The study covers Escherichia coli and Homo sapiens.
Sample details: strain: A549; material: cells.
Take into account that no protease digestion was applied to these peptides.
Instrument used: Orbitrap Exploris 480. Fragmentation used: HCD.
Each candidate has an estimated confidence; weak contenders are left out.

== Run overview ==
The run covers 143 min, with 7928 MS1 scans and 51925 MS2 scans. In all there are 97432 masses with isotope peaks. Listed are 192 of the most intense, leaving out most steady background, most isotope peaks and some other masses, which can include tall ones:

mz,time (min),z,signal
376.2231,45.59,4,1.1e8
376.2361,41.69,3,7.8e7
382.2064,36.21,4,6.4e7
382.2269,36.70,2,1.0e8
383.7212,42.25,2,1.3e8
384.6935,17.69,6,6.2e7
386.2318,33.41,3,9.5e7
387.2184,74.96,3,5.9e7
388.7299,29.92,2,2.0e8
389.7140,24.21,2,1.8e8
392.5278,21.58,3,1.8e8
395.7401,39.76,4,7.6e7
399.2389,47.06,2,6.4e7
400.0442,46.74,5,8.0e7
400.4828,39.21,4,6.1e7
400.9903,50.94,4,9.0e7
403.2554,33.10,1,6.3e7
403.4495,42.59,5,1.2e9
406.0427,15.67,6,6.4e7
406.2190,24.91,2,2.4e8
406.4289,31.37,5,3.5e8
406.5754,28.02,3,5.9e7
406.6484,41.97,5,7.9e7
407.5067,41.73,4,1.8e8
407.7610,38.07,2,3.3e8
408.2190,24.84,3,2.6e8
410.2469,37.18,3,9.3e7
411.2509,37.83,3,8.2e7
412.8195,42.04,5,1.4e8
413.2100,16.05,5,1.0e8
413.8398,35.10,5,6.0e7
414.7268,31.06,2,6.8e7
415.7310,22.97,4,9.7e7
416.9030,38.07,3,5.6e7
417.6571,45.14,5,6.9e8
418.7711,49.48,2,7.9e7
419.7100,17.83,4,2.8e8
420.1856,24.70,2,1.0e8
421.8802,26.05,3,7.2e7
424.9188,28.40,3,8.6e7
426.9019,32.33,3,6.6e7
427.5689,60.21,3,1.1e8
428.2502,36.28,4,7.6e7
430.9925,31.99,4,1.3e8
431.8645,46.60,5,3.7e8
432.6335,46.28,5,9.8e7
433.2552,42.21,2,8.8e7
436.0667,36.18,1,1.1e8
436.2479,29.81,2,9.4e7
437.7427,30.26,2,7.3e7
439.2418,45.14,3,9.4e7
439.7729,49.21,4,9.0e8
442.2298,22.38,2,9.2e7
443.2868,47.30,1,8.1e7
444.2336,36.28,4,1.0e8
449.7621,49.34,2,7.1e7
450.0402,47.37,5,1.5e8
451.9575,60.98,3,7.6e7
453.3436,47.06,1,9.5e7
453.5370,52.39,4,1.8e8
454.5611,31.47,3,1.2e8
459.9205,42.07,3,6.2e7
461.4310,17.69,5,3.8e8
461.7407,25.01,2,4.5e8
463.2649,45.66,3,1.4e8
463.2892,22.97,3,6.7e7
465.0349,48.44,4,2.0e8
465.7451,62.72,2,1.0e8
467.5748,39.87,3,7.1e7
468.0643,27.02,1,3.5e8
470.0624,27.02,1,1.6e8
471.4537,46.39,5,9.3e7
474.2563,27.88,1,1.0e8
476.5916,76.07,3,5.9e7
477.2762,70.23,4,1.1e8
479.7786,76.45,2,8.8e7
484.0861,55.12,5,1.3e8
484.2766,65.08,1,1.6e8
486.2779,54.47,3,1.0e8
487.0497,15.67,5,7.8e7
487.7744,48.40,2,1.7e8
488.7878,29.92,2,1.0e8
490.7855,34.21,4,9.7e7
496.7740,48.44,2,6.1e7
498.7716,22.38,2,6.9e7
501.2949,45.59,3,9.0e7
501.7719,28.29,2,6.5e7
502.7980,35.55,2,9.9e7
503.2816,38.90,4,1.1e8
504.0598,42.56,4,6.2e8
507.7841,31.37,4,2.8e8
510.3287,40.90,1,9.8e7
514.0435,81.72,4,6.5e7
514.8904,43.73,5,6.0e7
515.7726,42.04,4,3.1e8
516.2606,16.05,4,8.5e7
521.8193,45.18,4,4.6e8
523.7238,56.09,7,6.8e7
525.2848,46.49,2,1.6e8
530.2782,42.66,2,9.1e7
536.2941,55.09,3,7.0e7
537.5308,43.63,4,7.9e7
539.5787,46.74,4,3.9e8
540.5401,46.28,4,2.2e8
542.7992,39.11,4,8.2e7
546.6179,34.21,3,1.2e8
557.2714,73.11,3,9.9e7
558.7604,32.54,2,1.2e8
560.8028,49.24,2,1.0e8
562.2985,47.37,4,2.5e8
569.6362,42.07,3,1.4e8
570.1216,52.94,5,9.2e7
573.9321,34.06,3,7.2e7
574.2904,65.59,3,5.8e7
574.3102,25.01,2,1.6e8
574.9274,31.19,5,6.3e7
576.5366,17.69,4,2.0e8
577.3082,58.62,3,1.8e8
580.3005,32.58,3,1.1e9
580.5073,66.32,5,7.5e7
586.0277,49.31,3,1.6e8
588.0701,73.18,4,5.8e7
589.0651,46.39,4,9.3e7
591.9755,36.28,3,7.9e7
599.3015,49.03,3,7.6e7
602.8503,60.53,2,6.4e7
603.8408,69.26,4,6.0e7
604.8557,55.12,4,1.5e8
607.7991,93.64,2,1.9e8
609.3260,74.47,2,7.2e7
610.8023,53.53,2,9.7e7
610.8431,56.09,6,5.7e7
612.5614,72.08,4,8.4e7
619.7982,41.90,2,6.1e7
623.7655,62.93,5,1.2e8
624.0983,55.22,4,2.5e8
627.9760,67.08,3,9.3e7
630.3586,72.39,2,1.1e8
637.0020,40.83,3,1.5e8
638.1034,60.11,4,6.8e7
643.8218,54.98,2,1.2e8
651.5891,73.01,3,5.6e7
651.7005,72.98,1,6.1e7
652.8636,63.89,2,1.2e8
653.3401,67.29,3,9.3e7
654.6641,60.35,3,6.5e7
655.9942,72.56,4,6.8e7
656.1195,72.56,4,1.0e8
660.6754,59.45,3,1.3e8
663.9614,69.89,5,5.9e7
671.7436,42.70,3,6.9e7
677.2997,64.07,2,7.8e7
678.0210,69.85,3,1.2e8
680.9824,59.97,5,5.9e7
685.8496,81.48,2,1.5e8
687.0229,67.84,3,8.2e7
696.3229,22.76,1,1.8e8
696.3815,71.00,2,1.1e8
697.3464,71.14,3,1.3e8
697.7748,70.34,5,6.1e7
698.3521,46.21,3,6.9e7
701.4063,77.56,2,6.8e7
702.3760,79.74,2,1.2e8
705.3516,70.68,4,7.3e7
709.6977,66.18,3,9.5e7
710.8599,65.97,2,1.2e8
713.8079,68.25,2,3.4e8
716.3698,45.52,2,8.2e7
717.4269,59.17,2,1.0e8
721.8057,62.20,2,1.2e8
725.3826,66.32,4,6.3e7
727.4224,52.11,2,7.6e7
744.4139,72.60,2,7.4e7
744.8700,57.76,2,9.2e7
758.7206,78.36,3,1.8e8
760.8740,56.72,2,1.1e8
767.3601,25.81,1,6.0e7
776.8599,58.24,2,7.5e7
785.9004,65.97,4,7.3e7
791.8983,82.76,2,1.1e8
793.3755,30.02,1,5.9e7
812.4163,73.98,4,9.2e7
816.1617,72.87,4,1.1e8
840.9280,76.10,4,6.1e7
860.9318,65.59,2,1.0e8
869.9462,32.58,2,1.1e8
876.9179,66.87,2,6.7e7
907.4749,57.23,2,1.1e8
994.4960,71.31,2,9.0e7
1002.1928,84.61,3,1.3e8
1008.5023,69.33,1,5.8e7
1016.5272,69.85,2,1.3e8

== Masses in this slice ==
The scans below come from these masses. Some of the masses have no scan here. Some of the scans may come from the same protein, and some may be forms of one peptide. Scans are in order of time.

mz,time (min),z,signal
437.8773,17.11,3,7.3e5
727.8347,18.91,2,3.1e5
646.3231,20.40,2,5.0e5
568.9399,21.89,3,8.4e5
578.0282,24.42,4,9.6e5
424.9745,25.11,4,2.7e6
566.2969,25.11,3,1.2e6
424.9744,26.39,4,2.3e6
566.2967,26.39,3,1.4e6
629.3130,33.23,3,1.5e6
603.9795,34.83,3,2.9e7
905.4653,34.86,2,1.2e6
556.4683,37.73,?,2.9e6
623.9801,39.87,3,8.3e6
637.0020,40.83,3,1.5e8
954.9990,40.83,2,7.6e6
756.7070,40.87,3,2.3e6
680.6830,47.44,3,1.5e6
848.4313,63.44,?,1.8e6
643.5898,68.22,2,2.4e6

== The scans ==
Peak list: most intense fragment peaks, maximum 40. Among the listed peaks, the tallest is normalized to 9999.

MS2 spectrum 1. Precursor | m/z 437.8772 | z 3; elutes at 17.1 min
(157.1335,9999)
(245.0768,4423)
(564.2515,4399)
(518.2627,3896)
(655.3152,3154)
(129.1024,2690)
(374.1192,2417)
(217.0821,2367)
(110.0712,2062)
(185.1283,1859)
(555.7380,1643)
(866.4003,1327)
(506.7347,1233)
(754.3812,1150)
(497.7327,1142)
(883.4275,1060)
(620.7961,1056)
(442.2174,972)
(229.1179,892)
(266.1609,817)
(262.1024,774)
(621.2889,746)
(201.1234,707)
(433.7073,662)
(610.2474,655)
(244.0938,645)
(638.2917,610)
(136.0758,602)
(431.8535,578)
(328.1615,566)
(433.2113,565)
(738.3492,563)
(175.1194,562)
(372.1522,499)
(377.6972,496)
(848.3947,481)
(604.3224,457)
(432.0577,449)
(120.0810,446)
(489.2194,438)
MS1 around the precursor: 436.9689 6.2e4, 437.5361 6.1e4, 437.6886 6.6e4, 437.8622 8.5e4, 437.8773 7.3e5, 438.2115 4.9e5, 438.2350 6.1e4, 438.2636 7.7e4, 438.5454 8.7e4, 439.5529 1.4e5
Candidate sequences: {"ALDEEVHKQQD": "firm, 99%"}
Protein: Glutamine--fructose-6-phosphate aminotransferase [isomerizing] 1 (GFPT1, Q06210)
Peak assignments: a2 (157.1335), y2-NH3 (245.0768), y9^2+ (564.2515), y4 (518.2627), y5 (655.3152), int DEE (374.1192), immonium H (110.0712), b2 (185.1283), y9-NH3^2+ (555.7380), y7-NH3 (866.4003), y8^2+ (506.7347), y6 (754.3812), y8-H2O^2+ (497.7327), y7 (883.4275), y10^2+ (620.7961), y7^2+ (442.2174), int LD (229.1179), int HK (266.1609), y2 (262.1024), int LD-CO (201.1234), y7-NH3^2+ (433.7073), y2-H2O (244.0938), y5-NH3 (638.2917), y5^2+ (328.1615), y7-H2O^2+ (433.2113), y3-H2O (372.1522), y6^2+ (377.6972)

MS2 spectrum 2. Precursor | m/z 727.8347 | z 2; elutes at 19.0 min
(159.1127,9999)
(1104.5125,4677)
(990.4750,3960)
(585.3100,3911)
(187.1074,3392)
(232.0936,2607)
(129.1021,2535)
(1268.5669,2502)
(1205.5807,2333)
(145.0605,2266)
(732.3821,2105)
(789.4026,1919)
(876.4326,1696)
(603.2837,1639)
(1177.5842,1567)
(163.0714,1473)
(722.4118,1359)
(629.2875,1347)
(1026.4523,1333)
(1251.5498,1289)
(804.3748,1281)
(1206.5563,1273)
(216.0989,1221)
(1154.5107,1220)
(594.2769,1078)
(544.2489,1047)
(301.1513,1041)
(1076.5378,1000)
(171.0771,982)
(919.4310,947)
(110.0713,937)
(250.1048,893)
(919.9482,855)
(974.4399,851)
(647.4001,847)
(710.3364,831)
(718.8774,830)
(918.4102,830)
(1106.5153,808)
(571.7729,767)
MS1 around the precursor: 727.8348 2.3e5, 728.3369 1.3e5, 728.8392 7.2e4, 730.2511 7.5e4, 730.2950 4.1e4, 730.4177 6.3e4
Candidate sequences: {"SVNQRFGSNNTSGS": "firm, 99%"}
Protein: Kelch domain-containing protein 2 (KLHDC2, Q9Y2U9)
Peak assignments: a2 (159.1127), b10 (1104.5125), b9 (990.4750), b5 (585.3100), b2 (187.1074), y3-H2O (232.0936), y12 (1268.5669), b11 (1205.5807), y2-H2O (145.0605), b6 (732.3821), b7 (789.4026), b8 (876.4326), b11^2+ (603.2837), y2 (163.0714), y10 (1026.4523), y12-NH3 (1251.5498), int NT (216.0989), y11 (1154.5107), b11-H2O^2+ (594.2769), b10-NH3^2+ (544.2489), b3 (301.1513), y3 (250.1048)

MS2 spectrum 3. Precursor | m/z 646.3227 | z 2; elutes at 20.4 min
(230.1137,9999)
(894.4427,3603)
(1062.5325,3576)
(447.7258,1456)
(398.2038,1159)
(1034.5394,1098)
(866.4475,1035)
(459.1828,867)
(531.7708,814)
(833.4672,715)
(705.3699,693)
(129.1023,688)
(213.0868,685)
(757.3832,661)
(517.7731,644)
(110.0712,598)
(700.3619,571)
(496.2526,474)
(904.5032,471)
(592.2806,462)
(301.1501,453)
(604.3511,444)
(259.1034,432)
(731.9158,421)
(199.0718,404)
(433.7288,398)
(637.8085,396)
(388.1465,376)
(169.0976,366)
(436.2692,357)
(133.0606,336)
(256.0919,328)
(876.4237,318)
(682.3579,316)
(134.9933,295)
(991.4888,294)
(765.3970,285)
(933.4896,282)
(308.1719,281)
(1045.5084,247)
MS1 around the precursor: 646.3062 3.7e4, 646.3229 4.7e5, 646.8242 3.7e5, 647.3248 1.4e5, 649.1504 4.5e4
Candidate sequences: {"(+42.01)-SSGNAKIGHPAPN": "firm, 99%"}
Protein: Peroxiredoxin-1 (PRDX1, Q06830)
Peak assignments: y2 (230.1137), b9 (894.4427), b11 (1062.5325), b9^2+ (447.7258), y4 (398.2038), a11 (1034.5394), a9 (866.4475), b5 (459.1828), b11^2+ (531.7708), y8 (833.4672), y7 (705.3699), y2-NH3 (213.0868), b8 (757.3832), immonium H (110.0712), b7 (700.3619), b10^2+ (496.2526), y9 (904.5032), y6 (592.2806), y3 (301.1501), int SGN (259.1034), b2-H2O (199.0718), parent-NH3^2+ (637.8085), b4 (388.1465), int PA (169.0976), int KIGH (436.2692), y1 (133.0606), b3-H2O (256.0919), b9-H2O (876.4237), b7-H2O (682.3579), b10 (991.4888), int IGH (308.1719), b11-NH3 (1045.5084)

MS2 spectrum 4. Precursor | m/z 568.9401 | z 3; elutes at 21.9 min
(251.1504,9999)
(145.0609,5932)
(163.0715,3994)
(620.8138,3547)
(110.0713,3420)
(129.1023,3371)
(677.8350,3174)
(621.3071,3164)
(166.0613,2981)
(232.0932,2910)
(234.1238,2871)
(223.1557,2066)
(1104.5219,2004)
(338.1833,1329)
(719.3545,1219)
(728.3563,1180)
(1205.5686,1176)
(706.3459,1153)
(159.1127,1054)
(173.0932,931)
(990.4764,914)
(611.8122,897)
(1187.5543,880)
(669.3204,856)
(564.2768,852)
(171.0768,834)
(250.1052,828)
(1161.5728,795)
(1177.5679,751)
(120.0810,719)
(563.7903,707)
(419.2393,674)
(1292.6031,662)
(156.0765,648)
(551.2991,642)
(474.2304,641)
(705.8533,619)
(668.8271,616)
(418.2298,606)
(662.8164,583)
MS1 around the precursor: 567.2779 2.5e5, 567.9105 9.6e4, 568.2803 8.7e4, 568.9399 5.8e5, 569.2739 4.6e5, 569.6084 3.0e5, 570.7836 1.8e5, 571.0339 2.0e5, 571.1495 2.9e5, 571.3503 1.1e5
Relative to scan 2, the neutral mass is about 250.14 Da heavier. Shared peaks include scan 2's y2 and y3. Moved by the same mass, divided by the ion's charge: scan 2's b3 to 551.2991 (b5 here), b11^2+ to 728.3563 (b13^2+ here).
Candidate sequences: {"LHSVNQRFGSNNTSGS": "firm, 99%"}
Protein: Kelch domain-containing protein 2 (KLHDC2, Q9Y2U9)
Peak assignments: b2 (251.1504), y2-H2O (145.0609), y2 (163.0715), b11^2+ (620.8138), immonium H (110.0713), b12^2+ (677.8350), y3-H2O (232.0932), a2 (223.1557), b3 (338.1833), b13-H2O^2+ (719.3545), b13^2+ (728.3563), b11-H2O^2+ (611.8122), b12-NH3^2+ (669.3204), y3 (250.1052), immonium F (120.0810), b10^2+ (563.7903), b4-H2O (419.2393), b5 (551.2991), b12-H2O^2+ (668.8271), b7^2+ (418.2298)

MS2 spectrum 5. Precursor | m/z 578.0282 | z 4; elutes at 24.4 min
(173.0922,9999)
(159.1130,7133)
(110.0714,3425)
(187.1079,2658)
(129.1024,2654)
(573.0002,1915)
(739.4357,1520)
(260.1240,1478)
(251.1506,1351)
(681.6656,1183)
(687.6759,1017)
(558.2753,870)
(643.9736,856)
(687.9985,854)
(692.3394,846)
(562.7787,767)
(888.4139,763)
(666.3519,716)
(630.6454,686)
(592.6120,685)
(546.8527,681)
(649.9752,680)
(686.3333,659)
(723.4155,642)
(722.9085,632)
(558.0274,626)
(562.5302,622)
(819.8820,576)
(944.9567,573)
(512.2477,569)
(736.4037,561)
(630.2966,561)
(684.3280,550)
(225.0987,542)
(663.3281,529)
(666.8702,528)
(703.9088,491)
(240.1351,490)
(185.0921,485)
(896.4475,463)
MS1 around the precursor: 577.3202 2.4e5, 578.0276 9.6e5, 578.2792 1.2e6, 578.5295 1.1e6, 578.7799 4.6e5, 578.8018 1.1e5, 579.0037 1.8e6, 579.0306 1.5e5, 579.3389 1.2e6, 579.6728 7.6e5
Candidate sequences: no reliable match

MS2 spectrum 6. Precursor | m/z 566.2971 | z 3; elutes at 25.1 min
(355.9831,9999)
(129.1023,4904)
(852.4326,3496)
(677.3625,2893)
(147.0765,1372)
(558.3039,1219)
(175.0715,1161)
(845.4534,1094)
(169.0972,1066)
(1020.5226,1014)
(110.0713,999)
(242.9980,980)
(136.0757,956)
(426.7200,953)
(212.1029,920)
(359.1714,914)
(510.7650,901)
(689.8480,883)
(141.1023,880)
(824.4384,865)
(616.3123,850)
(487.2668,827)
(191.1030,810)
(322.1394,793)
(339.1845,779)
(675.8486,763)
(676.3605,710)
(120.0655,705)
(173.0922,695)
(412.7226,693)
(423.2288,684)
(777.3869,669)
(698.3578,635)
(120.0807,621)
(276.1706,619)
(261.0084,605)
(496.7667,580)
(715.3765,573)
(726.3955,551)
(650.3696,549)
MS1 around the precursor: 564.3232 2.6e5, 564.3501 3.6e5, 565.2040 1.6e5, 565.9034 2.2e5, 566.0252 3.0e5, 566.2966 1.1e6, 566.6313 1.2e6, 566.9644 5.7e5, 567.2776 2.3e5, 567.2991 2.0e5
Candidate sequences: {"SSGNAKIGHPAPNFKAT": "firm, 99%"}
Protein: Peroxiredoxin-1 (PRDX1, Q06830)
Peak assignments: b9 (852.4326), y6 (677.3625), a2 (147.0765), int PNFKA (558.3039), b2 (175.0715), y8 (845.4534), int PA (169.0972), b11 (1020.5226), immonium H (110.0713), b9^2+ (426.7200), int PN (212.1029), int PNF (359.1714), b11^2+ (510.7650), b14^2+ (689.8480), int PA-CO (141.1023), a9 (824.4384), b13^2+ (616.3123), int PNFK (487.2668), y2 (191.1030), y6^2+ (339.1845), y1 (120.0655), y2-H2O (173.0922), y8^2+ (423.2288), immonium F (120.0807), int FK (276.1706), b8 (715.3765)

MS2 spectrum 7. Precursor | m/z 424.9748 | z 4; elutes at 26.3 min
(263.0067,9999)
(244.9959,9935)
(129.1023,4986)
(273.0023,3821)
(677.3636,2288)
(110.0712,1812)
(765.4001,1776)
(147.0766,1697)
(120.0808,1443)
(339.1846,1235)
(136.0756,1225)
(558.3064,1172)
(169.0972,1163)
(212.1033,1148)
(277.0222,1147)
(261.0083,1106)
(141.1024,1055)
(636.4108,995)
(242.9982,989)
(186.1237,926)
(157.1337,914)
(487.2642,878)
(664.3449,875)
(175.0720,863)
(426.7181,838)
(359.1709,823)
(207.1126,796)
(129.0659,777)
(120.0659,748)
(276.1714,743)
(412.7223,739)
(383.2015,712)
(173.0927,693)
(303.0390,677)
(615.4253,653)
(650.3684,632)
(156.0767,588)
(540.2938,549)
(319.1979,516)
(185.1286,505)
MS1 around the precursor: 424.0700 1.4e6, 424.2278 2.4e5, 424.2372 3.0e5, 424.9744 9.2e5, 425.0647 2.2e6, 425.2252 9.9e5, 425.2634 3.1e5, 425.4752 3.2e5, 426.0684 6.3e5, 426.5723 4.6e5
The same neutral mass as scan 6, at another charge. The peaks in common include that scan's b2, b9^2+, y1, y6 and y6^2+.
Candidate sequences: {"SSGNAKIGHPAPNFKAT": "good, 90%"}
Protein: Peroxiredoxin-1 (PRDX1, Q06830)
Peak assignments: y6 (677.3636), immonium H (110.0712), a2 (147.0766), immonium F (120.0808), y6^2+ (339.1846), b2 (175.0720), b9^2+ (426.7181), y1 (120.0659), y2-H2O (173.0927), y3 (319.1979)

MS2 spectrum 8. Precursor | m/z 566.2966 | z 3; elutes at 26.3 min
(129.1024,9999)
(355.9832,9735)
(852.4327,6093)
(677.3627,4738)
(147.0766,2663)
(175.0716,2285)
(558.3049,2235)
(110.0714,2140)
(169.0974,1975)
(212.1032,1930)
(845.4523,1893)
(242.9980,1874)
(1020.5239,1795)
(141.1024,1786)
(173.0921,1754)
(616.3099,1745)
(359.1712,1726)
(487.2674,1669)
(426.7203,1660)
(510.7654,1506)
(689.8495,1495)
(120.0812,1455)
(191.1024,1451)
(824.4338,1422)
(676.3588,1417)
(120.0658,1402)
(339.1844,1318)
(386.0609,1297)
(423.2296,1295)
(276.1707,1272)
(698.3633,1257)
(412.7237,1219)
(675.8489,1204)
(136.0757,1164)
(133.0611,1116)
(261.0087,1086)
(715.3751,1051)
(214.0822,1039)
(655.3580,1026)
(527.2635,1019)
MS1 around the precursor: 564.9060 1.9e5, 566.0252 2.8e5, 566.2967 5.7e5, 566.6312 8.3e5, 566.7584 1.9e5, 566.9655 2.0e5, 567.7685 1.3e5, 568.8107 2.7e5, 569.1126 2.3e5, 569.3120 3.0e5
Same precursor as scan 6. Shared peaks include that scan's b13^2+, b14^2+, y1, y2, y6, y6^2+, y8 and y8^2+.
Candidate sequences: {"SSGNAKIGHPAPNFKAT": "firm, 99%"}
Protein: Peroxiredoxin-1 (PRDX1, Q06830)
Peak assignments: b9 (852.4327), y6 (677.3627), a2 (147.0766), b2 (175.0716), int PNFKA (558.3049), immonium H (110.0714), int PA (169.0974), int PN (212.1032), y8 (845.4523), b11 (1020.5239), int PA-CO (141.1024), y2-H2O (173.0921), b13^2+ (616.3099), int PNF (359.1712), int PNFK (487.2674), b9^2+ (426.7203), b11^2+ (510.7654), b14^2+ (689.8495), immonium F (120.0812), y2 (191.1024), a9 (824.4338), y1 (120.0658), y6^2+ (339.1844), y8^2+ (423.2296), int FK (276.1707), b8 (715.3751), b3-H2O (214.0822), int PAPNFK (655.3580), b6-H2O (527.2635)

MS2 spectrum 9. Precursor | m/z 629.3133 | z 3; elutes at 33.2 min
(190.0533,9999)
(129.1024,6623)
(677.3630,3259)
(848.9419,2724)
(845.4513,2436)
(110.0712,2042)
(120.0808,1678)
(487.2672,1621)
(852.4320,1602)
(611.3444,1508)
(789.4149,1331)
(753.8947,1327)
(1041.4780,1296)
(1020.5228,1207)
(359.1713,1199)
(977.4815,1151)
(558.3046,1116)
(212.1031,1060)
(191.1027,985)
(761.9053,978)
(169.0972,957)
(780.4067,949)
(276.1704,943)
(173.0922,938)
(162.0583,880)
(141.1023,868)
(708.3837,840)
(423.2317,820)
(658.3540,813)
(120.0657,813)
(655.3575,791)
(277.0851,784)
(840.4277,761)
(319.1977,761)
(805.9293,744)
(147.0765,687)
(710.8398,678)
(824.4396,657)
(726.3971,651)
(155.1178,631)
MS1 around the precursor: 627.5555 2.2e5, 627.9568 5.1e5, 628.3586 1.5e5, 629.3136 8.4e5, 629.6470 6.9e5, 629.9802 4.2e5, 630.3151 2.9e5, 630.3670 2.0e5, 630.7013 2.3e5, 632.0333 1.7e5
Against scan 7, the neutral mass is about 189.05 Da heavier. Recurring here: that scan's y1, y3 and y6.
Candidate sequences: {"(+42.01)-M(+15.99)SSGNAKIGHPAPNFKAT": "firm, 99%"}
Protein: Peroxiredoxin-1 (PRDX1, Q06830)
Peak assignments: b1 (190.0533), y6 (677.3630), y17^2+ (848.9419), y8 (845.4513), immonium H (110.0712), immonium F (120.0808), int PNFK (487.2672), b10 (1041.4780), int PNF (359.1713), b10-CH4SO (977.4815), int PNFKA (558.3046), int PN (212.1031), y2 (191.1027), y15^2+ (761.9053), int PA (169.0972), int FK (276.1704), y2-H2O (173.0922), a1 (162.0583), int PA-CO (141.1023), y8^2+ (423.2317), y1 (120.0657), int PAPNFK (655.3575), b2 (277.0851), y17-NH3^2+ (840.4277), y3 (319.1977), b14^2+ (710.8398)

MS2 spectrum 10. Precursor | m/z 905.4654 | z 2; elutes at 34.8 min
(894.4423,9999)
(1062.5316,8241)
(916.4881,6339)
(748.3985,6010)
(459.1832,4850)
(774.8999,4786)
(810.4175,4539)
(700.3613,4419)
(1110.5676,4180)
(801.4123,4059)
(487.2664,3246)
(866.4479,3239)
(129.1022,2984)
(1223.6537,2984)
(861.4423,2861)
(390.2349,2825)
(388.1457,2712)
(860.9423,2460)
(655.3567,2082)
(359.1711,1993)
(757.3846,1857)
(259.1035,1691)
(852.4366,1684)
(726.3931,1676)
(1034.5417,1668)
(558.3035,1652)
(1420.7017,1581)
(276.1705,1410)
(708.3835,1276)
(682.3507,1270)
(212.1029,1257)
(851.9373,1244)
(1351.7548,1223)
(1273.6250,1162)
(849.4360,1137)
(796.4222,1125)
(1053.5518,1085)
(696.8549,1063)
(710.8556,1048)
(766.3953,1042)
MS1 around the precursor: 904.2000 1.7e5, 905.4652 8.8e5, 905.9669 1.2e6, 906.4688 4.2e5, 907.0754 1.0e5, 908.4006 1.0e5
Against scan 3, this peptide measures about 518.29 Da heavier. The peaks in common include that scan's b4, b5, b7, b8, b9 and b11. Moved by the same mass: that scan's y2 to 748.3985 (y7 here), y4 to 916.4881 (y9 here), y6 to 1110.5676 (y11 here), y7 to 1223.6537 (y12 here), y8 to 1351.7548 (y13 here).
Candidate sequences: {"(+42.01)-SSGNAKIGHPAPNFKATA": "firm, 99%"}
Protein: Peroxiredoxin-1 (PRDX1, Q06830)
Peak assignments: b9 (894.4423), b11 (1062.5316), y9 (916.4881), y7 (748.3985), b5 (459.1832), b15^2+ (774.8999), b16^2+ (810.4175), b7 (700.3613), y11 (1110.5676), int PNFK (487.2664), a9 (866.4479), y12 (1223.6537), b17^2+ isotope (861.4423), y4 (390.2349), b4 (388.1457), b17^2+ (860.9423), int PAPNFK (655.3567), int PNF (359.1711), b8 (757.3846), int SGN (259.1035), b17-NH3^2+ (852.4366), a11 (1034.5417), int PNFKA (558.3035), b14 (1420.7017), int FK (276.1705), b7-H2O (682.3507), int PN (212.1029), b17-H2O^2+ (851.9373), y13 (1351.7548), b13 (1273.6250), y10 (1053.5518), b14^2+ (710.8556)

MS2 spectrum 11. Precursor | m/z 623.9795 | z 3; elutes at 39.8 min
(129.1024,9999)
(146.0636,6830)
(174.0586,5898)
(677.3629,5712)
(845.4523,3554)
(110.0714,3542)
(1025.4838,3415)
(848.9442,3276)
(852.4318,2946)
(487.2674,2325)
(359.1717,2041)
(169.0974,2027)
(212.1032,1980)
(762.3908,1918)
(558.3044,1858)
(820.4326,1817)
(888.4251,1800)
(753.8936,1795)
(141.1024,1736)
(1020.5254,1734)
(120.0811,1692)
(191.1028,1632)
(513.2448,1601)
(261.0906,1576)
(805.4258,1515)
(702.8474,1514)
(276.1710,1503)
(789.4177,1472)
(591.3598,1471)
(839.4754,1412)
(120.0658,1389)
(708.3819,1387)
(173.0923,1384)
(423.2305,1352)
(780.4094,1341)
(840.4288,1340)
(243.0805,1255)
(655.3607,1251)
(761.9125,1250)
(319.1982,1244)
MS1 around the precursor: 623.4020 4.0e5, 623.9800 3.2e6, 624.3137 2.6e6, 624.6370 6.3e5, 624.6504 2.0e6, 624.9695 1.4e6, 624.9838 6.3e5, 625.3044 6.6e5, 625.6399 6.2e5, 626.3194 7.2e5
Compared with scan 9, this peptide measures about 16.00 Da lighter. Recurring here: scan 9's y1, y2, y3, y6, y8, y8^2+, y15^2+ and y17^2+. Shifted by that mass: that scan's b2 to 261.0906, b10 to 1025.4838.
Candidate sequences: {"(+42.01)-MSSGNAKIGHPAPNFKAT": "firm, 99%"}
Protein: Peroxiredoxin-1 (PRDX1, Q06830)
Peak assignments: a1 (146.0636), b1 (174.0586), y6 (677.3629), y8 (845.4523), immonium H (110.0714), b10 (1025.4838), y17^2+ (848.9442), int PNFK (487.2674), int PNF (359.1717), int PA (169.0974), int PN (212.1032), int PNFKA (558.3044), b9 (888.4251), int PA-CO (141.1024), immonium F (120.0811), y2 (191.1028), b10^2+ (513.2448), b2 (261.0906), y16^2+ (805.4258), int FK (276.1710), y1 (120.0658), y2-H2O (173.0923), y8^2+ (423.2305), b16^2+ (840.4288), b2-H2O (243.0805), int PAPNFK (655.3607), y15^2+ (761.9125), y3 (319.1982)

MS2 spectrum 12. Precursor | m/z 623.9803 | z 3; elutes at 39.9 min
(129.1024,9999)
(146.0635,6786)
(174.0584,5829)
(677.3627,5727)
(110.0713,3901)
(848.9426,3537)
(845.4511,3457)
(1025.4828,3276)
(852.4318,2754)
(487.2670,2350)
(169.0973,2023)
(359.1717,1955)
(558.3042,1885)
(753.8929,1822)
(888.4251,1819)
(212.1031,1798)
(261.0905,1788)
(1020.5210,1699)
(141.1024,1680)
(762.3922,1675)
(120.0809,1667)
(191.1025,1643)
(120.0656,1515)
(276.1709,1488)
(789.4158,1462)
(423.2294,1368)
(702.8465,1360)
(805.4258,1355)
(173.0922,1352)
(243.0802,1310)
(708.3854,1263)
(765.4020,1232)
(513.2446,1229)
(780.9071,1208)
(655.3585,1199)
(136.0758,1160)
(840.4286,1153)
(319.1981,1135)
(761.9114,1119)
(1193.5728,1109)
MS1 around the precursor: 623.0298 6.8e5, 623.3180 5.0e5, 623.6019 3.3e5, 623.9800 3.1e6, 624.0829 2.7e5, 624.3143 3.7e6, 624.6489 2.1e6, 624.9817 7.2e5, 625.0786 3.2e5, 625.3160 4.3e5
The same precursor as scan 11 and at about the same time. Recurring here: scan 11's y2, y3, y6, y8, y8^2+, y15^2+, y16^2+ and y17^2+.
Candidate sequences: {"(+42.01)-MSSGNAKIGHPAPNFKAT": "firm, 99%"}
Protein: Peroxiredoxin-1 (PRDX1, Q06830)
Peak assignments: a1 (146.0635), b1 (174.0584), y6 (677.3627), immonium H (110.0713), y17^2+ (848.9426), y8 (845.4511), b10 (1025.4828), int PNFK (487.2670), int PA (169.0973), int PNF (359.1717), int PNFKA (558.3042), b9 (888.4251), int PN (212.1031), b2 (261.0905), int PA-CO (141.1024), immonium F (120.0809), y2 (191.1025), y1 (120.0656), int FK (276.1709), y8^2+ (423.2294), y16^2+ (805.4258), y2-H2O (173.0922), b2-H2O (243.0802), b10^2+ (513.2446), int PAPNFK (655.3585), y3 (319.1981), y15^2+ (761.9114), b12 (1193.5728)

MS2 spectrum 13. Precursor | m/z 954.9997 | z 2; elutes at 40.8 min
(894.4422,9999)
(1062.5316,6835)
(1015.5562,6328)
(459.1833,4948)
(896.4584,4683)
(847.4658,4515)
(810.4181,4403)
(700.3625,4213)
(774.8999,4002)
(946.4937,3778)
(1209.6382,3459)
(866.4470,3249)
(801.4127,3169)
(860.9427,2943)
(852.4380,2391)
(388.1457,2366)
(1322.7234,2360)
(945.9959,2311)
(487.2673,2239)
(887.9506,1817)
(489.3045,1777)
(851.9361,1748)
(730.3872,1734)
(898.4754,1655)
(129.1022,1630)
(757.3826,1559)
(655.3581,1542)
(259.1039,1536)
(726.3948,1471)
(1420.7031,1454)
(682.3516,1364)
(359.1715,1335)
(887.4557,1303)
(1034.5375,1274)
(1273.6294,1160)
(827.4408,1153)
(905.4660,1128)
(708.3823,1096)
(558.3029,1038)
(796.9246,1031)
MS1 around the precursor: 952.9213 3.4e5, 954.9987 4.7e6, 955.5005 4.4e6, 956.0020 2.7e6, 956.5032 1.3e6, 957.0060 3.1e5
Compared with scan 10, the neutral mass is about 99.07 Da heavier. The peaks in common include scan 10's b8, b9, b11, b13, b14, b15^2+, b16^2+ and b17^2+. Moved by the same mass: that scan's y4 to 489.3045 (y5 here), y7 to 847.4658 (y8 here), y9 to 1015.5562 (y10 here), y11 to 1209.6382 (y12 here), y12 to 1322.7234 (y13 here).
Candidate sequences: {"(+42.01)-SSGNAKIGHPAPNFKATAV": "firm, 99%"}
Protein: Peroxiredoxin-1 (PRDX1, Q06830)
Peak assignments: b9 (894.4422), b11 (1062.5316), y10 (1015.5562), b5 (459.1833), b18^2+ (896.4584), y8 (847.4658), b16^2+ (810.4181), b7 (700.3625), b15^2+ (774.8999), parent-NH3^2+ (946.4937), y12 (1209.6382), a9 (866.4470), b16-H2O^2+ (801.4127), b17^2+ (860.9427), b17-H2O^2+ isotope (852.4380), b4 (388.1457), y13 (1322.7234), parent-H2O^2+ (945.9959), int PNFK (487.2673), b18-NH3^2+ (887.9506), y5 (489.3045), b17-H2O^2+ (851.9361), b8 (757.3826), int PAPNFK (655.3581), int SGN (259.1039), b14 (1420.7031), b7-H2O (682.3516), int PNF (359.1715), b18-H2O^2+ (887.4557), a11 (1034.5375), b13 (1273.6294), int PNFKA (558.3029)

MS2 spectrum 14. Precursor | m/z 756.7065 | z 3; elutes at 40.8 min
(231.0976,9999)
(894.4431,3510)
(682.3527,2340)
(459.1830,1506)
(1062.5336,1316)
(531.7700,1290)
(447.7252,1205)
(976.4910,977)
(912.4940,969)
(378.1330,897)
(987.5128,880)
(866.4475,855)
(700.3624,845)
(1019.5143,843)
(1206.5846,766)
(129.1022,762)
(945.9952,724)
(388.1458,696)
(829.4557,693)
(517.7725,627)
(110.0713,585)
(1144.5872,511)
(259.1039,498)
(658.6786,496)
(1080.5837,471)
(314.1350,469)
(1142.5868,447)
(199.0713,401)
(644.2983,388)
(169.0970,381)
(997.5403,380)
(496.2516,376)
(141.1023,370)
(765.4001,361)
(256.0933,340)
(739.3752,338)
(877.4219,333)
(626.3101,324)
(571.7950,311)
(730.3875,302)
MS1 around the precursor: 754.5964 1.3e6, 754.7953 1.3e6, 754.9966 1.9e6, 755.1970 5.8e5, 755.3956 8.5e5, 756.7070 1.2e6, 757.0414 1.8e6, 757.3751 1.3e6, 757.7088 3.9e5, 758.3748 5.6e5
Relative to scan 13, this peptide measures about 359.11 Da heavier. Recurring here: that scan's b4, b5, b7, b9 and b11. Moved by the same mass: scan 13's y8 to 1206.5846 (y11 here).
Candidate sequences: {"(+42.01)-SSGNAKIGHPAPNFKATAVM(+15.99)PD": "good, 90%"}
Protein: Peroxiredoxin-1 (PRDX1, Q06830)
Peak assignments: y2 (231.0976), b9 (894.4431), b7-H2O (682.3527), b5 (459.1830), b11 (1062.5336), b11^2+ (531.7700), b9^2+ (447.7252), y3 (378.1330), a9 (866.4475), b7 (700.3624), b20^2+ (1019.5143), y11 (1206.5846), b19^2+ (945.9952), b4 (388.1458), immonium H (110.0713), int SGN (259.1039), y3-CH4SO (314.1350), y11-CH4SO (1142.5868), b2-H2O (199.0713), int PA (169.0970), b10^2+ (496.2516), int PA-CO (141.1023), b3-H2O (256.0933), b8-H2O (739.3752), b9-NH3 (877.4219)

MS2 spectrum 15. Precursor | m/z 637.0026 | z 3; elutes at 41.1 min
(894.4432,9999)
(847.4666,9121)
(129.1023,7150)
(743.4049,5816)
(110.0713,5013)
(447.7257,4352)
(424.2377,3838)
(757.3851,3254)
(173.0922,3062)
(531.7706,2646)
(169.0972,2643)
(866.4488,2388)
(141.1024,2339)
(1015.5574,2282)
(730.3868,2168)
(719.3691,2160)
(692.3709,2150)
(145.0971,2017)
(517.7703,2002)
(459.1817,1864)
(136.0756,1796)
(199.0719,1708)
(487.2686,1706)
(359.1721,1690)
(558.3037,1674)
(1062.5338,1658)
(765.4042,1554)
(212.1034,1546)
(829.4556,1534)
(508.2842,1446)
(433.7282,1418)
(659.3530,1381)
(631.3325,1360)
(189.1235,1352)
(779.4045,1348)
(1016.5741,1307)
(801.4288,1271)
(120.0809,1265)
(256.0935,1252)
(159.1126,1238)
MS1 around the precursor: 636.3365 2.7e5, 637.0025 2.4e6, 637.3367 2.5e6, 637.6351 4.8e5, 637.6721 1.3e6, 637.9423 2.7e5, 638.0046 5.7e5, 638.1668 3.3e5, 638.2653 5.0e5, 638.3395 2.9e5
Same neutral mass as scan 13, in a different charge state and at about the same time. Recurring here: that scan's b5, b8, b9, b11, y8 and y10.
Candidate sequences: {"(+42.01)-SSGNAKIGHPAPNFKATAV": "good, 90%"}
Protein: Peroxiredoxin-1 (PRDX1, Q06830)
Peak assignments: b9 (894.4432), y8 (847.4666), immonium H (110.0713), b9^2+ (447.7257), y8^2+ (424.2377), b8 (757.3851), int AT (173.0922), b11^2+ (531.7706), int PA (169.0972), a9 (866.4488), int PA-CO (141.1024), y10 (1015.5574), int AT-CO (145.0971), b5 (459.1817), b2-H2O (199.0719), int PNFK (487.2686), int PNF (359.1721), int PNFKA (558.3037), b11 (1062.5338), int PN (212.1034), y8-H2O (829.4556), y10^2+ (508.2842), int PNFKAT (659.3530), parent-NH3^3+ (631.3325), y2 (189.1235), immonium F (120.0809), b3-H2O (256.0935)

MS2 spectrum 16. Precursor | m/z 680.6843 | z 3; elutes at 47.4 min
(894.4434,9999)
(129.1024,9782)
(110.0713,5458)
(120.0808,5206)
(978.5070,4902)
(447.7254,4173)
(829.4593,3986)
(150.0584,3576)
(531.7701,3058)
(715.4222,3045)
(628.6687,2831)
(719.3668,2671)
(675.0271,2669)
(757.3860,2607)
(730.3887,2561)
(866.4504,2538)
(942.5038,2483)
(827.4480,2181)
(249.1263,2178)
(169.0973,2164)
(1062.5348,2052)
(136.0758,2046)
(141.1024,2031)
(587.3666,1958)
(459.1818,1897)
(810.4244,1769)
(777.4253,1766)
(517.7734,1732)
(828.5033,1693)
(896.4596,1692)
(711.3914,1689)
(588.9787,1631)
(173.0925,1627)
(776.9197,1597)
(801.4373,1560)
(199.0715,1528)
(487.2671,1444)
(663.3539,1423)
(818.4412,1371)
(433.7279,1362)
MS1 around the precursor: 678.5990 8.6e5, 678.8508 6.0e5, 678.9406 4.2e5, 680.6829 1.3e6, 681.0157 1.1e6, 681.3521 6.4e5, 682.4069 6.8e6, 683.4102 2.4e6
Relative to scan 15, this peptide measures about 131.05 Da heavier. The peaks in common include that scan's b5, b8, b9, b9^2+, b11 and b11^2+. Shifted by that mass: that scan's y8 to 978.5070 (y9 here).
Candidate sequences: {"(+42.01)-SSGNAKIGHPAPNFKATAVM": "good, 90%"}
Protein: Peroxiredoxin-1 (PRDX1, Q06830)
Peak assignments: b9 (894.4434), immonium H (110.0713), immonium F (120.0808), y9 (978.5070), b9^2+ (447.7254), y1 (150.0584), b11^2+ (531.7701), b8 (757.3860), a9 (866.4504), y2 (249.1263), int PA (169.0973), b11 (1062.5348), int PA-CO (141.1024), b5 (459.1818), b16^2+ (810.4244), b18^2+ (896.4596), int AT (173.0925), b2-H2O (199.0715), int PNFK (487.2671), y16-NH3^2+ (818.4412)

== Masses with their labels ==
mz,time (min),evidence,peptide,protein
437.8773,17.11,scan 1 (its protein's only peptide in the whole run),ALDEEVHKQQD,GFPT1 (rests on one peptide)
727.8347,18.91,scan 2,SVNQRFGSNNTSGS,KLHDC2
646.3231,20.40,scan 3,(+42.01)-SSGNAKIGHPAPN,PRDX1
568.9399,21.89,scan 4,LHSVNQRFGSNNTSGS,KLHDC2
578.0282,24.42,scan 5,unknown,-
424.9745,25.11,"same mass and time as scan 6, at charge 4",SSGNAKIGHPAPNFKAT,PRDX1
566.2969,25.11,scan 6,SSGNAKIGHPAPNFKAT,PRDX1
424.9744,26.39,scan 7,SSGNAKIGHPAPNFKAT,PRDX1
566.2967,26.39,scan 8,SSGNAKIGHPAPNFKAT,PRDX1
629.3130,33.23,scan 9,(+42.01)-M(+15.99)SSGNAKIGHPAPNFKAT,PRDX1
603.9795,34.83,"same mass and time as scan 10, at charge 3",(+42.01)-SSGNAKIGHPAPNFKATA,PRDX1
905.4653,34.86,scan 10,(+42.01)-SSGNAKIGHPAPNFKATA,PRDX1
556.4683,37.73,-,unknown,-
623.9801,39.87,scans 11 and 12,(+42.01)-MSSGNAKIGHPAPNFKAT,PRDX1
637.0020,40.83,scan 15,(+42.01)-SSGNAKIGHPAPNFKATAV,PRDX1
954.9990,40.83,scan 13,(+42.01)-SSGNAKIGHPAPNFKATAV,PRDX1
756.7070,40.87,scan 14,(+42.01)-SSGNAKIGHPAPNFKATAVM(+15.99)PD,PRDX1
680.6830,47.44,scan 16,(+42.01)-SSGNAKIGHPAPNFKATAVM,PRDX1
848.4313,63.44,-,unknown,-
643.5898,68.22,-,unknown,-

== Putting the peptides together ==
- Scans 2 and 4: 2 peptides of Kelch domain-containing protein 2 (KLHDC2, Q9Y2U9). These scans cover residues 391-406 of its 406 residues.
- Scans 3, 6, 7, 8, 9, 10, 11, 12, 13, 14, 15 and 16: 7 peptides of Peroxiredoxin-1 (PRDX1, Q06830). These scans cover residues 1-23 of its 199 residues.